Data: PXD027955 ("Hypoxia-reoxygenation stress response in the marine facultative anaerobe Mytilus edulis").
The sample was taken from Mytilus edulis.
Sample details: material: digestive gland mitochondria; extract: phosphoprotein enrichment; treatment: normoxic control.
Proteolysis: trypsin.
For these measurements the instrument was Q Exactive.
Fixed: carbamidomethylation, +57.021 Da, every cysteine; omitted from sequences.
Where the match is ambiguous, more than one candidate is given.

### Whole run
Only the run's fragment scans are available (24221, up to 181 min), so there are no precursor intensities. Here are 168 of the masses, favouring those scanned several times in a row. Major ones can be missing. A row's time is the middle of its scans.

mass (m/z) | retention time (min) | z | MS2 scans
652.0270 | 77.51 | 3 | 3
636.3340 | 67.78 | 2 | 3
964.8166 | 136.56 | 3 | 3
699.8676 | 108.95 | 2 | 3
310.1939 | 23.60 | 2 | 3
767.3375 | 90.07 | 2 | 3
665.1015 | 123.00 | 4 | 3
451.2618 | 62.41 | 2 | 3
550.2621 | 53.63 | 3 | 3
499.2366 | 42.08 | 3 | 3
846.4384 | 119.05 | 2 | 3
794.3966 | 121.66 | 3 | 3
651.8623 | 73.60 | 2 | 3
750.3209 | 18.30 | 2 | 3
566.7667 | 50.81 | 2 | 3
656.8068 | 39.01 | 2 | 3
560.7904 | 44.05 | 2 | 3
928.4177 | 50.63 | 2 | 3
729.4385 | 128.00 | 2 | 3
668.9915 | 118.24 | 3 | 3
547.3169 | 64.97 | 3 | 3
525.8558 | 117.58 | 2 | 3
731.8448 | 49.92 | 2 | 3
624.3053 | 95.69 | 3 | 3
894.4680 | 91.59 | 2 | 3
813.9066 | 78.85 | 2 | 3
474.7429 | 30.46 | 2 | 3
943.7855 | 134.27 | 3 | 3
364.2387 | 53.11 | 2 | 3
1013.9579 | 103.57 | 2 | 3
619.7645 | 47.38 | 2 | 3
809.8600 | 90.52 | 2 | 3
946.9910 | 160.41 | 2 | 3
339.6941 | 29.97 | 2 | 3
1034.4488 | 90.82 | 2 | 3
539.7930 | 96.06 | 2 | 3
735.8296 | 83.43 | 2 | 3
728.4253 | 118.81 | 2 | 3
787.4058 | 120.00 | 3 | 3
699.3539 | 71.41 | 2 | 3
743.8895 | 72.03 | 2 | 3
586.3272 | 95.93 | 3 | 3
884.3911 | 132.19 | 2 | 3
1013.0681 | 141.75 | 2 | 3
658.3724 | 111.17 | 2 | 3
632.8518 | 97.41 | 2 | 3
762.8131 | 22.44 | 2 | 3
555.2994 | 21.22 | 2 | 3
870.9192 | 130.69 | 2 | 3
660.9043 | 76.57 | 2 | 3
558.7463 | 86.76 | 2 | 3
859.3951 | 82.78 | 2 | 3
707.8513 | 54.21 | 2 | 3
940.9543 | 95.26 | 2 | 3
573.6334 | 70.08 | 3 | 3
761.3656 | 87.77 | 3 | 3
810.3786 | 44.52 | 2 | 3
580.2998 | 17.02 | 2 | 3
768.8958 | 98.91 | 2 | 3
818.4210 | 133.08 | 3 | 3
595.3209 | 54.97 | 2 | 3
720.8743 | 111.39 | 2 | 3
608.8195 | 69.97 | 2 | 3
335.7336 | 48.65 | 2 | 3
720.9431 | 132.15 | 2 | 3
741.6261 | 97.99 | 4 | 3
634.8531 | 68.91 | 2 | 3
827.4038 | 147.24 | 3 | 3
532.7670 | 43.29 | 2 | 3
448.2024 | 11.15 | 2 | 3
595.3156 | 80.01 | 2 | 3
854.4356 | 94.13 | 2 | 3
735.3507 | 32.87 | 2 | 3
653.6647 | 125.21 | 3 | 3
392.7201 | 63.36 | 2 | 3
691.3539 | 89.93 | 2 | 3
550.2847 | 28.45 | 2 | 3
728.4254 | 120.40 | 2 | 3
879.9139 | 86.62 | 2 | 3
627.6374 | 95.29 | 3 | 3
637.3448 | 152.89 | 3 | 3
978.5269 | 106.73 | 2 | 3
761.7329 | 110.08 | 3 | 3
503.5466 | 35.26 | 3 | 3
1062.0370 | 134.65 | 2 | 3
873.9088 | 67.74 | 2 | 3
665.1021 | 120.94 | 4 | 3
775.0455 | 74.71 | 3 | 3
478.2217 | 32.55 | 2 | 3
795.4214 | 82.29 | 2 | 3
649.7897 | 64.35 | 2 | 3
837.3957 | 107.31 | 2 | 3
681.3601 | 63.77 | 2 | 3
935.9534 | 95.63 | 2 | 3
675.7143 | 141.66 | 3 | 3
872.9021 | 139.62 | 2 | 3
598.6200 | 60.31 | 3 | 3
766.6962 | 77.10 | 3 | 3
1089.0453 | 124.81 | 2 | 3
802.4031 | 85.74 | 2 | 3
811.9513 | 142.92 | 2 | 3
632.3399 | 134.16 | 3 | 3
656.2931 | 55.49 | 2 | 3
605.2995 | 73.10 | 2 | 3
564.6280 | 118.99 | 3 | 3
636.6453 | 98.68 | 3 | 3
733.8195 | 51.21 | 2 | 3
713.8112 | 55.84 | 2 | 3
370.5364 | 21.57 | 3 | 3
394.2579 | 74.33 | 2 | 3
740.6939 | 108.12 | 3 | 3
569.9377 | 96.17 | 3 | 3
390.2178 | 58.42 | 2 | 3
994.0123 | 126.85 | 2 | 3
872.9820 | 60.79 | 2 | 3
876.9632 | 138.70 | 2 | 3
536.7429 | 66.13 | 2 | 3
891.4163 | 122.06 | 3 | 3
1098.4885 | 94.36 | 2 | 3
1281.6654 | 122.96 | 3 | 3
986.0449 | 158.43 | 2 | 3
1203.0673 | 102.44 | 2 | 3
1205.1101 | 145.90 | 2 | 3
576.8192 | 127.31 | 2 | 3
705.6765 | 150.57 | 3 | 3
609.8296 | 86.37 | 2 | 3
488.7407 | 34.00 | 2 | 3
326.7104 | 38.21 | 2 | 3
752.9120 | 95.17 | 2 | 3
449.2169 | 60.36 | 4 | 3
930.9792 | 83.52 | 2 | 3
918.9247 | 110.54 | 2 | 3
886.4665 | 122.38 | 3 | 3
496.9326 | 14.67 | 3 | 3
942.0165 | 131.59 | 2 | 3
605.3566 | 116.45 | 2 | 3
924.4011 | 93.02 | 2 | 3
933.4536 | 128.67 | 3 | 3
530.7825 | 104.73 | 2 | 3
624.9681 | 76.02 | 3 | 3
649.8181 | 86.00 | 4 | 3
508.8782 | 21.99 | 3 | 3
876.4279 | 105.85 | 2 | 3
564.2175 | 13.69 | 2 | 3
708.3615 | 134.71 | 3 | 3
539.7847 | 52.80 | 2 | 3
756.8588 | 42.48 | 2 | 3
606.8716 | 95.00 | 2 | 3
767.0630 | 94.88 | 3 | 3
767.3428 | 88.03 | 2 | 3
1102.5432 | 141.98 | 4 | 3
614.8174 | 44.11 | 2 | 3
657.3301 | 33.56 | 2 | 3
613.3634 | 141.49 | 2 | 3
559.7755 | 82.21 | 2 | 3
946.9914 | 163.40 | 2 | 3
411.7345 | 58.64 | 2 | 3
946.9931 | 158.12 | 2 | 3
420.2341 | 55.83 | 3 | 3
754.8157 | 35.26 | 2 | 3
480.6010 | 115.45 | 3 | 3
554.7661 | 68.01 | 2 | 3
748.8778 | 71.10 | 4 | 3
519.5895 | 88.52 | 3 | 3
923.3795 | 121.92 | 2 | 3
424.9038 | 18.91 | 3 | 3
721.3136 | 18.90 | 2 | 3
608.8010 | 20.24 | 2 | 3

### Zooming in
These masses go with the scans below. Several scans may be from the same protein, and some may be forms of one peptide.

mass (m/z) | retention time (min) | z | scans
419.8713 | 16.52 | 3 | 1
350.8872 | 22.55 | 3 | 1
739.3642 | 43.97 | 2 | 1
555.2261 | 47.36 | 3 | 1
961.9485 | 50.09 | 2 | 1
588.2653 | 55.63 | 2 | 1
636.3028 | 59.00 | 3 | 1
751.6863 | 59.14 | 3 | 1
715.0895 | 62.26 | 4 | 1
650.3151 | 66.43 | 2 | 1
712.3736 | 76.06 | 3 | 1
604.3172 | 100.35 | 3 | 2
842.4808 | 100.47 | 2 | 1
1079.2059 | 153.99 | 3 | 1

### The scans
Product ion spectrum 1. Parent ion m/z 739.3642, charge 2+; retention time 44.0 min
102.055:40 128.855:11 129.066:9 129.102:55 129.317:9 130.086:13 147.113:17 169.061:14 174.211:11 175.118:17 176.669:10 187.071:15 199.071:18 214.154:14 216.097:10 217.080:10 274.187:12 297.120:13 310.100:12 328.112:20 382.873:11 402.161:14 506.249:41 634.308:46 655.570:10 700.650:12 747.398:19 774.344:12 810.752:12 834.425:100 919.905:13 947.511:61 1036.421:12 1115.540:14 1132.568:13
Top hit: ESEGQISLQSGTNK (90%)
Peaks accounted for: 147.113 -> y1, 506.249 -> y5, 634.308 -> y6, 747.398 -> y7, 834.425 -> y8, 947.511 -> y9, 1132.568 -> y11, 217.080 -> b2, 129.102 -> y1-18, 130.086 -> y1-17, 1115.540 -> y11-17, 199.071 -> b2-18, 328.112 -> b3-18, 102.055 -> a1, 169.061 -> EG-18 internal, 187.071 -> EG internal, 216.097 -> QS internal, 402.161 -> SEGQ internal

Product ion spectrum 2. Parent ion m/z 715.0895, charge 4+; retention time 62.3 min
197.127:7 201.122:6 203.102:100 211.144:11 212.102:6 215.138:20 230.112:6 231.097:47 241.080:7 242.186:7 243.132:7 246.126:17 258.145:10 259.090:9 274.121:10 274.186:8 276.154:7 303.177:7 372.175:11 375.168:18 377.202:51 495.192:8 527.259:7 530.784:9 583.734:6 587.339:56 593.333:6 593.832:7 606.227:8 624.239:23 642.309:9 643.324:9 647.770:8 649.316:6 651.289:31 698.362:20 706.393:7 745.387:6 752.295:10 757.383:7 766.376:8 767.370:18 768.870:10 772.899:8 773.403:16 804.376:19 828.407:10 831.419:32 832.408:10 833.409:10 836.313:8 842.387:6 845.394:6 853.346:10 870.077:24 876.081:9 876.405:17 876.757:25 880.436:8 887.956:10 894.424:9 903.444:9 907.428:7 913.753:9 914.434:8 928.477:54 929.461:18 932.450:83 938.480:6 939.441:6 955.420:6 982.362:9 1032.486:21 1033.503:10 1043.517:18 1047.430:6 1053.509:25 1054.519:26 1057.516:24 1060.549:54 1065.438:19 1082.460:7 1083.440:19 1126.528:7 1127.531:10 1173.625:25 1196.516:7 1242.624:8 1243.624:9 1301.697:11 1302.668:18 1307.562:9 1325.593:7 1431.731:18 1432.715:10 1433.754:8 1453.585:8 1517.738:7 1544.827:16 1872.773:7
Top hit: TEENNHEQTTQIEEIKTDEPITEK isolated at M+1 (55%); alternatively TEENNHEQTTQ(deam)IEEIKTDEPITEK (35%)
Deamidation and a 13C precursor both add about 1 Da.
Peaks accounted for (best match): 276.154 -> y2, 377.202 -> y3, 587.339 -> y5, 831.419 -> y7, 932.450 -> y8, 1060.549 -> y9, 530.784 -> y9^2, 1173.625 -> y10, 1302.668 -> y11, 1431.731 -> y12, 1544.827 -> y13, 772.899 -> y13^2, 876.081 -> y22^3, 231.097 -> b2, 1083.440 -> b9, 642.309 -> b16^3, 258.145 -> y2-18, 698.362 -> y6-18, 914.434 -> y8-18, 1043.517 -> y9-17, 643.324 -> y11-17^2, 828.407 -> y14-17^2, 929.461 -> y16-17^2, 1057.516 -> y18-18^2, 1126.528 -> y19-17^2, 836.313 -> b7-18, 1065.438 -> b9-18, 583.734 -> b10-18^2, 647.770 -> b11-18^2, 203.102 -> a2, 197.127 -> IT-18 internal, 211.144 -> PI internal, 212.102 -> QT-18 internal, 215.138 -> IT internal, 230.112 -> QT internal, 241.080 -> EE-18 internal, 242.186 -> IK internal, 243.132 -> IE internal, 259.090 -> EE internal, 372.175 -> IEE internal, 495.192 -> ENNH internal, 773.403 -> y13^2 13C

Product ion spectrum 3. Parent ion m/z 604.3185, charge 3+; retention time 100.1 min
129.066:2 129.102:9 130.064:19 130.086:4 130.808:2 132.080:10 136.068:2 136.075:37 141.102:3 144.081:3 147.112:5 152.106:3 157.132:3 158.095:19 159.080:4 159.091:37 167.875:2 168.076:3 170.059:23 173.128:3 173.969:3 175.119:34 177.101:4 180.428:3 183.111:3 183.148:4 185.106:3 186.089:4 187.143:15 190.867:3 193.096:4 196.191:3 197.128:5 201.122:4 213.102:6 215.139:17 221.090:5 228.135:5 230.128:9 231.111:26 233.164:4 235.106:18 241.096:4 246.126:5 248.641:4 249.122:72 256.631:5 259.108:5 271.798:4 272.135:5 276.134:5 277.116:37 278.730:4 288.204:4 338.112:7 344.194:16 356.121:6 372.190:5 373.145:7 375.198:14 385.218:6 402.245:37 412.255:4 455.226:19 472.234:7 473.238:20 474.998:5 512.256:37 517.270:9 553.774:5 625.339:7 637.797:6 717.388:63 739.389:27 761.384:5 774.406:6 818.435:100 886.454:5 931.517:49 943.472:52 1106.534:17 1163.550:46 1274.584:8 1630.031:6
Top hit: no reliable match

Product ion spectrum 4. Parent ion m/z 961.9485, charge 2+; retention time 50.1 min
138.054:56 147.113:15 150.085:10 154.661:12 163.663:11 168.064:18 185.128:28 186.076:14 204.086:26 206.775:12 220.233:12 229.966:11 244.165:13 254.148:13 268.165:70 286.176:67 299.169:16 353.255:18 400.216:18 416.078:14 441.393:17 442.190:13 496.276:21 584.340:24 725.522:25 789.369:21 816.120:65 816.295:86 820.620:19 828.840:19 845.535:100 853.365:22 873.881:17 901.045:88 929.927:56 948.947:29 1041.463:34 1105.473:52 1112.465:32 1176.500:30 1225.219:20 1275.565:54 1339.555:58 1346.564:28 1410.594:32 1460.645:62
Top hit: LATLNAYADHTEM(ox)QNSK (99%)
Peaks accounted for: 147.113 -> y1, 853.365 -> y7, 1176.500 -> y10, 1339.555 -> y11, 1410.594 -> y12, 185.128 -> b2, 286.176 -> b3, 584.340 -> b6, 789.369 -> y7-64, 1041.463 -> y9-64, 1275.565 -> y11-64, 1460.645 -> y13-64, 268.165 -> b3-18, 496.276 -> b5-17, 299.169 -> LNA internal, 400.216 -> ATLN internal

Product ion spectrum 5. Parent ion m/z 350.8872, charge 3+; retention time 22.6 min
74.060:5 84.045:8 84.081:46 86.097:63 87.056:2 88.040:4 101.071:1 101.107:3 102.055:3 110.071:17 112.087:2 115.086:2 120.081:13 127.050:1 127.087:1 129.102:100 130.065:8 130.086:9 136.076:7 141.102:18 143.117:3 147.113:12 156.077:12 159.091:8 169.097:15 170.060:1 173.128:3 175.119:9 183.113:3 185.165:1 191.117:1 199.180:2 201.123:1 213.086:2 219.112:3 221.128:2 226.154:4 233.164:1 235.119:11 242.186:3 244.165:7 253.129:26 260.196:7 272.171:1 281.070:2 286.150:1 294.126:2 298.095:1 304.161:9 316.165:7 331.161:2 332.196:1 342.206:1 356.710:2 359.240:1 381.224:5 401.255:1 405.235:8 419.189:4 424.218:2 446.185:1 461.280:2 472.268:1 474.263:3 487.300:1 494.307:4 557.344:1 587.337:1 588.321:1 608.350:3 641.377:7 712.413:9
Top hit: not identified

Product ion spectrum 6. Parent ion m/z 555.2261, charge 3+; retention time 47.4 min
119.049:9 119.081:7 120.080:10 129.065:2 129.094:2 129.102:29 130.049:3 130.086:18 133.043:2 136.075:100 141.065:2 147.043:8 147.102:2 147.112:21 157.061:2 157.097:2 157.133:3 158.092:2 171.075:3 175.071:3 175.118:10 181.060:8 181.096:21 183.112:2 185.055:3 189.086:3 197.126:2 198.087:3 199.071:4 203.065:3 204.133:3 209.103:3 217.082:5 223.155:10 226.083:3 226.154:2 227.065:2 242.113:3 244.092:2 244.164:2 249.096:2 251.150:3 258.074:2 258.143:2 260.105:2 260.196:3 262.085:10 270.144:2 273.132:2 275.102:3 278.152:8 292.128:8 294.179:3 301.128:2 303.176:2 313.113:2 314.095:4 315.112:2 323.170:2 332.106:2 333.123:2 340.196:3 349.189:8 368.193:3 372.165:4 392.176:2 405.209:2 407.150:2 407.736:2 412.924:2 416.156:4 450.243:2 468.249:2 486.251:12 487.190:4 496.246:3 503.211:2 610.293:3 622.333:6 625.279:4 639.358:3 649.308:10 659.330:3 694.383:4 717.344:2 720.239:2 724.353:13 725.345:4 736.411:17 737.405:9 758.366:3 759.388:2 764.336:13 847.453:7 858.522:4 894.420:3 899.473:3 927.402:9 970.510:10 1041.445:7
Top hit: YQDSENYDYHAMK (99%)
Peaks accounted for: 147.112 -> y1, 278.152 -> y2, 349.189 -> y3, 486.251 -> y4, 649.308 -> y5, 764.336 -> y6, 927.402 -> y7, 1041.445 -> y8, 292.128 -> b2, 407.150 -> b3, 129.102 -> y1-18, 130.086 -> y1-17, 275.102 -> b2-17, 720.239 -> b6-17, 314.095 -> DSE-18 internal, 332.106 -> DSE internal, 372.165 -> YHA internal, 416.156 -> DYH internal, 487.190 -> DYHA internal, 136.075 -> imm. Y
Looks chimeric with: TCATCVAYPHEVVR/3 at m/z 554.93, with 175.118 -> y1, 262.085 -> b2, 333.123 -> b3, 639.358 -> y5, 736.411 -> y6, 899.473 -> y7, 970.510 -> y8

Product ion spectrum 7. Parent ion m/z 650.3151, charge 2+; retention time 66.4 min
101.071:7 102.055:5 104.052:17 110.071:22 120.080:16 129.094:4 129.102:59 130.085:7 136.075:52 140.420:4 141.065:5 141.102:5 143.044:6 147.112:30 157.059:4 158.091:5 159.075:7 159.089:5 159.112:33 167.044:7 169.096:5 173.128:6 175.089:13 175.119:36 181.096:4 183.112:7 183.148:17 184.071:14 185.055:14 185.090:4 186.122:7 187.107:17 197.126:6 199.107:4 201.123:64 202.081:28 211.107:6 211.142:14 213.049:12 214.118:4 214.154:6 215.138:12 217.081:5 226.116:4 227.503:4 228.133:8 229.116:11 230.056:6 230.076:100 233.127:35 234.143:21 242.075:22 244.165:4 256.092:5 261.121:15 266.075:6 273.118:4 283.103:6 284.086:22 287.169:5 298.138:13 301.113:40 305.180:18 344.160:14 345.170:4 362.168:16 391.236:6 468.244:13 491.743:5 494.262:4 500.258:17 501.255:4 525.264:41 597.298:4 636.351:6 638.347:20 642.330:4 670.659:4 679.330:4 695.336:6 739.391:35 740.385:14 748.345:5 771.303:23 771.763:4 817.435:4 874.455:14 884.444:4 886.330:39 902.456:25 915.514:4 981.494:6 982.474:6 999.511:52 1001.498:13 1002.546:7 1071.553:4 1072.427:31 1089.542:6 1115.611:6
Top hit: NDAPYTLGYASK (99%)
Peaks accounted for: 147.112 -> y1, 234.143 -> y2, 305.180 -> y3, 468.244 -> y4, 525.264 -> y5, 638.347 -> y6, 739.391 -> y7, 902.456 -> y8, 999.511 -> y9, 500.258 -> y9^2, 230.076 -> b2, 301.113 -> b3, 129.102 -> y1-18, 130.085 -> y1-17, 287.169 -> y3-18, 884.444 -> y8-18, 981.494 -> y9-18, 982.474 -> y9-17, 491.743 -> y9-17^2, 213.049 -> b2-17, 283.103 -> b3-18, 284.086 -> b3-17, 202.081 -> a2, 273.118 -> a3, 344.160 -> PYT-18 internal, 362.168 -> PYT internal, 695.336 -> PYTLGY internal, 136.075 -> imm. Y

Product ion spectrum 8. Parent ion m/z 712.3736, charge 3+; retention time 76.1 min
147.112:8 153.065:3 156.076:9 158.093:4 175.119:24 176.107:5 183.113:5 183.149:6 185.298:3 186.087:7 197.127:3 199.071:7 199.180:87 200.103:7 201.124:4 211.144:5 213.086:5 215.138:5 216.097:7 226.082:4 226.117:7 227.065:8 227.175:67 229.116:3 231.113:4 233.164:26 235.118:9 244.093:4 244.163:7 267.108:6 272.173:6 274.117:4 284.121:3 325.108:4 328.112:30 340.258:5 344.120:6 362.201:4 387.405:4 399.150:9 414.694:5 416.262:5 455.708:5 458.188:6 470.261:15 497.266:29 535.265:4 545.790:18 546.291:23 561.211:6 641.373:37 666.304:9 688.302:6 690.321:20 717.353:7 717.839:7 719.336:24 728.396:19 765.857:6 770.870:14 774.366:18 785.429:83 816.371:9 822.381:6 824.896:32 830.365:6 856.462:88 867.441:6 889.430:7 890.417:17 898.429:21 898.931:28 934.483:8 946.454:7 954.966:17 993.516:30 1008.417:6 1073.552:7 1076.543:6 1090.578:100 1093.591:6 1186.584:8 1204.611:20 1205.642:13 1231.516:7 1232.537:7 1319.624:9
Top hit: ILLFTNNDNPHAGSPQLQR (99%)
Peaks accounted for: 175.119 -> y1, 416.262 -> y3, 641.373 -> y5, 728.396 -> y6, 785.429 -> y7, 856.462 -> y8, 993.516 -> y9, 497.266 -> y9^2, 1090.578 -> y10, 545.790 -> y10^2, 1204.611 -> y11, 1319.624 -> y12, 717.353 -> y13^2, 774.366 -> y14^2, 824.896 -> y15^2, 898.429 -> y16^2, 954.966 -> y17^2, 227.175 -> b2, 340.258 -> b3, 158.093 -> y1-17, 1073.552 -> y10-17, 1186.584 -> y11-18, 765.857 -> y14-17^2, 816.371 -> y15-17^2, 889.430 -> y16-18^2, 946.454 -> y17-17^2, 199.180 -> a2, 216.097 -> TN internal, 226.117 -> PQ internal, 235.118 -> PH internal, 344.120 -> NND internal, 546.291 -> y10^2 13C, 898.931 -> y16^2 13C

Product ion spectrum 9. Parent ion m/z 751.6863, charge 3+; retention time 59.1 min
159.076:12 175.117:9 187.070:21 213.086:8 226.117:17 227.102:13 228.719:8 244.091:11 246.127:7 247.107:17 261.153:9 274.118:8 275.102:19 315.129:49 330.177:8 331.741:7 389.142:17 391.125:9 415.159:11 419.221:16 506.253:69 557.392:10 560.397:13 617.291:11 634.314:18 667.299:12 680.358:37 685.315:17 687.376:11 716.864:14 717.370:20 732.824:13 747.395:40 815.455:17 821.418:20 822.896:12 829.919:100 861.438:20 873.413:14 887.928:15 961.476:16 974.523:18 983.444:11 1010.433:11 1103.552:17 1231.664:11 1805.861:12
Top hit: ADQYDPESNKEINLQSGTNK isolated at M+2 (95%)
Peaks accounted for: 261.153 -> y2, 419.221 -> y4, 506.253 -> y5, 634.314 -> y6, 747.395 -> y7, 861.438 -> y8, 974.523 -> y9, 1103.552 -> y10, 1231.664 -> y11, 716.864 -> y13^2, 829.919 -> y15^2, 187.070 -> b2, 315.129 -> b3, 873.413 -> b15^2, 617.291 -> y6-17, 821.418 -> y15-17^2, 159.076 -> a2, 213.086 -> DP internal, 227.102 -> PE internal, 244.091 -> DQ internal, 330.177 -> SNK internal, 685.315 -> PESNKE internal, 717.370 -> y13^2 13C

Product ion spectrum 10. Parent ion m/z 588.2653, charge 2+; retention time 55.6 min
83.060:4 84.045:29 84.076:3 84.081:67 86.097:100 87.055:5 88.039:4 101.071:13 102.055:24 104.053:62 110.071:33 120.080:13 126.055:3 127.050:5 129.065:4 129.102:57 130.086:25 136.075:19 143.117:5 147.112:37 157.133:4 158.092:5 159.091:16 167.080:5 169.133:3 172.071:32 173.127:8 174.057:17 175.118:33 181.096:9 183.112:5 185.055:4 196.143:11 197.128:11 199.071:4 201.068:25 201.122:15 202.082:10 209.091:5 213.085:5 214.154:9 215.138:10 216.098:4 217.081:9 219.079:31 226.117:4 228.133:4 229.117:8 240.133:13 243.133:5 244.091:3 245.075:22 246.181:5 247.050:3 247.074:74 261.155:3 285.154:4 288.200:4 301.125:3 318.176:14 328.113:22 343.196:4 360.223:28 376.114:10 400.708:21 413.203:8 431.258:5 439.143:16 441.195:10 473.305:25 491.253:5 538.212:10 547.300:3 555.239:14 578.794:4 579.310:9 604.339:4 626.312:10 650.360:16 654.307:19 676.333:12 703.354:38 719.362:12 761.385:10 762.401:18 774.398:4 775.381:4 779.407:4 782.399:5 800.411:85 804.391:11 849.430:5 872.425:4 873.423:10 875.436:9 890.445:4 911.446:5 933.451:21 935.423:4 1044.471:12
Top hit: MDEPN(deam)DINVK (98%)
Peaks accounted for: 147.112 -> y1, 246.181 -> y2, 360.223 -> y3, 473.305 -> y4, 703.354 -> y6, 800.411 -> y7, 400.708 -> y7^2, 1044.471 -> y9, 247.074 -> b2, 376.114 -> b3, 129.102 -> y1-18, 130.086 -> y1-17, 343.196 -> y3-17, 782.399 -> y7-18, 911.446 -> y8-18, 219.079 -> a2, 328.113 -> PN(deam)D internal, 441.195 -> PN(deam)DI internal, 555.239 -> PN(deam)DIN internal, 654.307 -> PN(deam)DINV internal, 84.045 -> imm. E-18, 84.081 -> imm. K-17, 86.097 -> imm. L/I, 87.055 -> imm. N, 88.039 -> imm. D, 102.055 -> imm. E, 104.053 -> imm. M

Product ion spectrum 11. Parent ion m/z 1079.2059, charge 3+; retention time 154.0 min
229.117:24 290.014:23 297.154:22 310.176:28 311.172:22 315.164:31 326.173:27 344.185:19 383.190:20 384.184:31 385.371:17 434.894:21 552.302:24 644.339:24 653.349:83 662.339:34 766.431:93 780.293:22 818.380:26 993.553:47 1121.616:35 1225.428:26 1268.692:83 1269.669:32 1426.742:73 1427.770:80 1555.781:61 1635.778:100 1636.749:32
Top hit: NSLSFIETSALDSTNVESAFQNILTEIYK isolated at M+1 (80%); alternatively NSLSFIETSALDSTN(deam)VESAFQNILTEIYK (5%)
Deamidation and a 13C precursor both add about 1 Da.
Peaks accounted for (best match): 310.176 -> y2, 552.302 -> y4, 653.349 -> y5, 766.431 -> y6, 993.553 -> y8, 1121.616 -> y9, 1268.692 -> y10, 1426.742 -> y12, 1555.781 -> y13, 315.164 -> b3, 662.339 -> b6, 297.154 -> b3-18, 384.184 -> b4-18, 644.339 -> b6-18, 229.117 -> LD internal

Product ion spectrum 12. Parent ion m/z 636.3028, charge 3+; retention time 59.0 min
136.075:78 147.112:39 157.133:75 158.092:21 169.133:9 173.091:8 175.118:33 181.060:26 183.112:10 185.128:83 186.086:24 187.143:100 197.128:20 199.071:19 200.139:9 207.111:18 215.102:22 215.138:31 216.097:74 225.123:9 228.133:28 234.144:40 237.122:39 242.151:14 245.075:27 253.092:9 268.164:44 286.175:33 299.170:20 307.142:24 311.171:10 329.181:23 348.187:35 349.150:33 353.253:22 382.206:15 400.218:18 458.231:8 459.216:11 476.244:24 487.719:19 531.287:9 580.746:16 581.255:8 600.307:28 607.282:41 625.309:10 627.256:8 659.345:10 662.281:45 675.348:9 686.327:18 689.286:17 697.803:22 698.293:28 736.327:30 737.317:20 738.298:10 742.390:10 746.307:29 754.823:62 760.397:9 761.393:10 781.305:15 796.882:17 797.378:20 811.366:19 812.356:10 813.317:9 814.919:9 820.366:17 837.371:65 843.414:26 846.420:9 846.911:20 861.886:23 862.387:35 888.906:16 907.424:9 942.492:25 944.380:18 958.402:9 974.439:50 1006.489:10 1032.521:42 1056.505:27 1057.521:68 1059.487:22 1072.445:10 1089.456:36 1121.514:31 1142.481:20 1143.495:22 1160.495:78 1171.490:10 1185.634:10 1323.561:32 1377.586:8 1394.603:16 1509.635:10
Compared with scan 4, the neutral mass is about 16.00 Da lighter. Recurring here: scan 4's b2, b3 and y1. Moved by the same mass: that scan's y7 to 837.371, y10 to 1160.495, y11 to 1323.561, y12 to 1394.603.
Top hit: LATLNAYADHTEMQNSK (99%)
Peaks accounted for: 147.112 -> y1, 234.144 -> y2, 348.187 -> y3, 476.244 -> y4, 607.282 -> y5, 736.327 -> y6, 837.371 -> y7, 974.439 -> y8, 487.719 -> y8^2, 1089.456 -> y9, 1160.495 -> y10, 580.746 -> y10^2, 1323.561 -> y11, 662.281 -> y11^2, 1394.603 -> y12, 697.803 -> y12^2, 754.823 -> y13^2, 811.366 -> y14^2, 861.886 -> y15^2, 185.128 -> b2, 286.175 -> b3, 458.231 -> y4-18, 459.216 -> y4-17, 1142.481 -> y10-18, 689.286 -> y12-17^2, 746.307 -> y13-17^2, 268.164 -> b3-18, 157.133 -> a2, 158.092 -> NA-28 internal, 173.091 -> AT internal, 186.086 -> NA internal, 187.143 -> TL-28 internal, 197.128 -> TL-18 internal, 200.139 -> LN-28 internal, 215.138 -> TL internal, 228.133 -> LN internal, 253.092 -> DH internal, 299.170 -> LNA internal, 311.171 -> TLN-18 internal, 329.181 -> TLN internal, 349.150 -> NAY internal, 400.218 -> ATLN internal, 136.075 -> imm. Y, 862.387 -> y15^2 13C

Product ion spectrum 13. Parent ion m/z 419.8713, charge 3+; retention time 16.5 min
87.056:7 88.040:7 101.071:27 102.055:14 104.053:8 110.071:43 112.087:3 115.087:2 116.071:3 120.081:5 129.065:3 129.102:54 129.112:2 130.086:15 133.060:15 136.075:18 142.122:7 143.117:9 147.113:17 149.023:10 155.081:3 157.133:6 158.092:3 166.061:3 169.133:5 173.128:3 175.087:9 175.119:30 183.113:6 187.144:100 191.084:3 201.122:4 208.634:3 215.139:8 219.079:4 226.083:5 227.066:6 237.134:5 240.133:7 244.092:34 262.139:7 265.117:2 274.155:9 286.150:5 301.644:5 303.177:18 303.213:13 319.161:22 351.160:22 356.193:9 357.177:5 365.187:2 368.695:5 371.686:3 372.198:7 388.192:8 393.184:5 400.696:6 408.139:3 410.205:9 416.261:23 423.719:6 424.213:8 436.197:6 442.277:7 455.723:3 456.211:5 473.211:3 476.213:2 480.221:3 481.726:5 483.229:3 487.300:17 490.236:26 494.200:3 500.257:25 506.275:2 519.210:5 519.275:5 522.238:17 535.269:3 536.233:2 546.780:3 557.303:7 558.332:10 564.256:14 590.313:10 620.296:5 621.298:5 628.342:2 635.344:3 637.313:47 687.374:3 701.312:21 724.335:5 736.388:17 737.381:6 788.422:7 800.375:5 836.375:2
Top hit: TLDQVHQNM(ox)R (99%)
Peaks accounted for: 175.119 -> y1, 436.197 -> y3, 564.256 -> y4, 701.312 -> y5, 351.160 -> y5^2, 800.375 -> y6, 400.696 -> y6^2, 522.238 -> y8^2, 215.139 -> b2, 158.092 -> y1-17, 372.198 -> y3-64, 500.257 -> y4-64, 637.313 -> y5-64, 319.161 -> y5-64^2, 736.388 -> y6-64, 368.695 -> y6-64^2, 456.211 -> y7-17^2, 490.236 -> y8-64^2, 187.144 -> a2, 357.177 -> LDQ internal, 480.221 -> DQVH internal, 87.056 -> imm. N, 88.040 -> imm. D, 101.071 -> imm. Q, 104.053 -> imm. M, 110.071 -> imm. H, 112.087 -> imm. R-17, 129.112 -> imm. R

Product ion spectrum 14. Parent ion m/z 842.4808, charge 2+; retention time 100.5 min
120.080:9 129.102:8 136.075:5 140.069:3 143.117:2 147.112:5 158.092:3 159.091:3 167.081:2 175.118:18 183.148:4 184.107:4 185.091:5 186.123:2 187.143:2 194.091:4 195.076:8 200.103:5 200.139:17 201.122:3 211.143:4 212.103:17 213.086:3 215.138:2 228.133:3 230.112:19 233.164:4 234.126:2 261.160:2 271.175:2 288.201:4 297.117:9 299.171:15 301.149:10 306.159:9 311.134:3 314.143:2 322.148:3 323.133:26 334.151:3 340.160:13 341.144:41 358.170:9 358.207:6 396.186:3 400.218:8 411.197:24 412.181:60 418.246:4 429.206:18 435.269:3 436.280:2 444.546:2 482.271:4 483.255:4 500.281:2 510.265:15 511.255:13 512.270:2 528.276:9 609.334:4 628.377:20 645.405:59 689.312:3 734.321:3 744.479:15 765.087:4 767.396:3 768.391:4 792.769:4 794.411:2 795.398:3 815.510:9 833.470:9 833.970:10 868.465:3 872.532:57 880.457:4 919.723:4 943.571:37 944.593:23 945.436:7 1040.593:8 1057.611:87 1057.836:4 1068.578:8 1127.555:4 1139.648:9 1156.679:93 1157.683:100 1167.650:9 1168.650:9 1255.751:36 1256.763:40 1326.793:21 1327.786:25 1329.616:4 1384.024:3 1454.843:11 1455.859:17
Top hit: QTQAVVNAGAVPLFLR (99%)
Peaks accounted for: 175.118 -> y1, 288.201 -> y2, 435.269 -> y3, 645.405 -> y5, 744.479 -> y6, 815.510 -> y7, 872.532 -> y8, 943.571 -> y9, 1057.611 -> y10, 1156.679 -> y11, 1255.751 -> y12, 628.377 -> y12^2, 1326.793 -> y13, 1454.843 -> y14, 230.112 -> b2, 358.170 -> b3, 429.206 -> b4, 528.276 -> b5, 158.092 -> y1-17, 271.175 -> y2-17, 418.246 -> y3-17, 1040.593 -> y10-17, 1139.648 -> y11-17, 212.103 -> b2-18, 213.086 -> b2-17, 340.160 -> b3-18, 341.144 -> b3-17, 411.197 -> b4-18, 412.181 -> b4-17, 510.265 -> b5-18, 511.255 -> b5-17, 609.334 -> b6-18, 794.411 -> b8-18, 795.398 -> b8-17, 500.281 -> a5, 833.470 -> parent-18^2, 833.970 -> parent-17^2, 183.148 -> PL-28 internal, 200.103 -> QA internal, 211.143 -> PL internal, 228.133 -> GAV internal, 233.164 -> LF-28 internal, 261.160 -> LF internal, 299.171 -> QAV internal, 301.149 -> TQA internal, 314.143 -> NAGA internal, 400.218 -> TQAV internal, 120.080 -> imm. F, 1157.683 -> y11 13C, 1256.763 -> y12 13C, 1327.786 -> y13 13C, 1455.859 -> y14 13C

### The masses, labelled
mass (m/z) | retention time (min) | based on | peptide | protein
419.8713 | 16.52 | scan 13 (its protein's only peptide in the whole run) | TLDQVHQNM(ox)R | RGS (A0A8S3UP91) (rests on one peptide)
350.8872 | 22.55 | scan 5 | unknown | -
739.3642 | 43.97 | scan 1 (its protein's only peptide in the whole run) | ESEGQISLQSGTNK | Calponin (A0A8S3TXL1) (rests on one peptide)
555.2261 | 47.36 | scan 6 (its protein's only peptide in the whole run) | YQDSENYDYHAMK | Uncharacterized protein (A0A8S3T8K3) (rests on one peptide)
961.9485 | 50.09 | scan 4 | LATLNAYADHTEM(ox)QNSK | Uncharacterized protein (A0A8S3TCP7)
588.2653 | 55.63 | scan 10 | MDEPN(deam)DINVK | Uncharacterized protein (A0A8S3TCP7)
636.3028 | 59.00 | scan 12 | LATLNAYADHTEMQNSK | Uncharacterized protein (A0A8S3TCP7)
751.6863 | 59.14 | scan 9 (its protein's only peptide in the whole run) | ADQYDPESNKEINLQSGTNK isolated at M+2 | Calponin (A0A8S3TXL1) (rests on one peptide)
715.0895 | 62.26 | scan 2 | TEENNHEQTTQIEEIKTDEPITEK isolated at M+1 (uncertain) | Uncharacterized protein (A0A8S3TCP7)
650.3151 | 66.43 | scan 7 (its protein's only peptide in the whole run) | NDAPYTLGYASK | C1QL (A0A8S3VN47) (rests on one peptide)
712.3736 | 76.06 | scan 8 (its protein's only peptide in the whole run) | ILLFTNNDNPHAGSPQLQR | XRCC6 (A0A8S3QCH0) (rests on one peptide)
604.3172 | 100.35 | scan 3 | unknown | -
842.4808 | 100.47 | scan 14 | QTQAVVNAGAVPLFLR | Importin subunit alpha (A0A8S3VH45)
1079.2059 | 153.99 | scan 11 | NSLSFIETSALDSTNVESAFQNILTEIYK isolated at M+1 (uncertain) | RAB11A (A0A8S3TE39)

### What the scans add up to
- Scans 1 and 9: 2 peptides of Calponin (MEDL_50332, A0A8S3TXL1). These scans cover residues 20-33 and 54-73 of its 165 residues.
- Scans 2, 4, 10 and 12: 3 peptides of Uncharacterized protein (MEDL_41114, A0A8S3TCP7). These scans cover residues 24-57 and 279-295 of its 303 residues.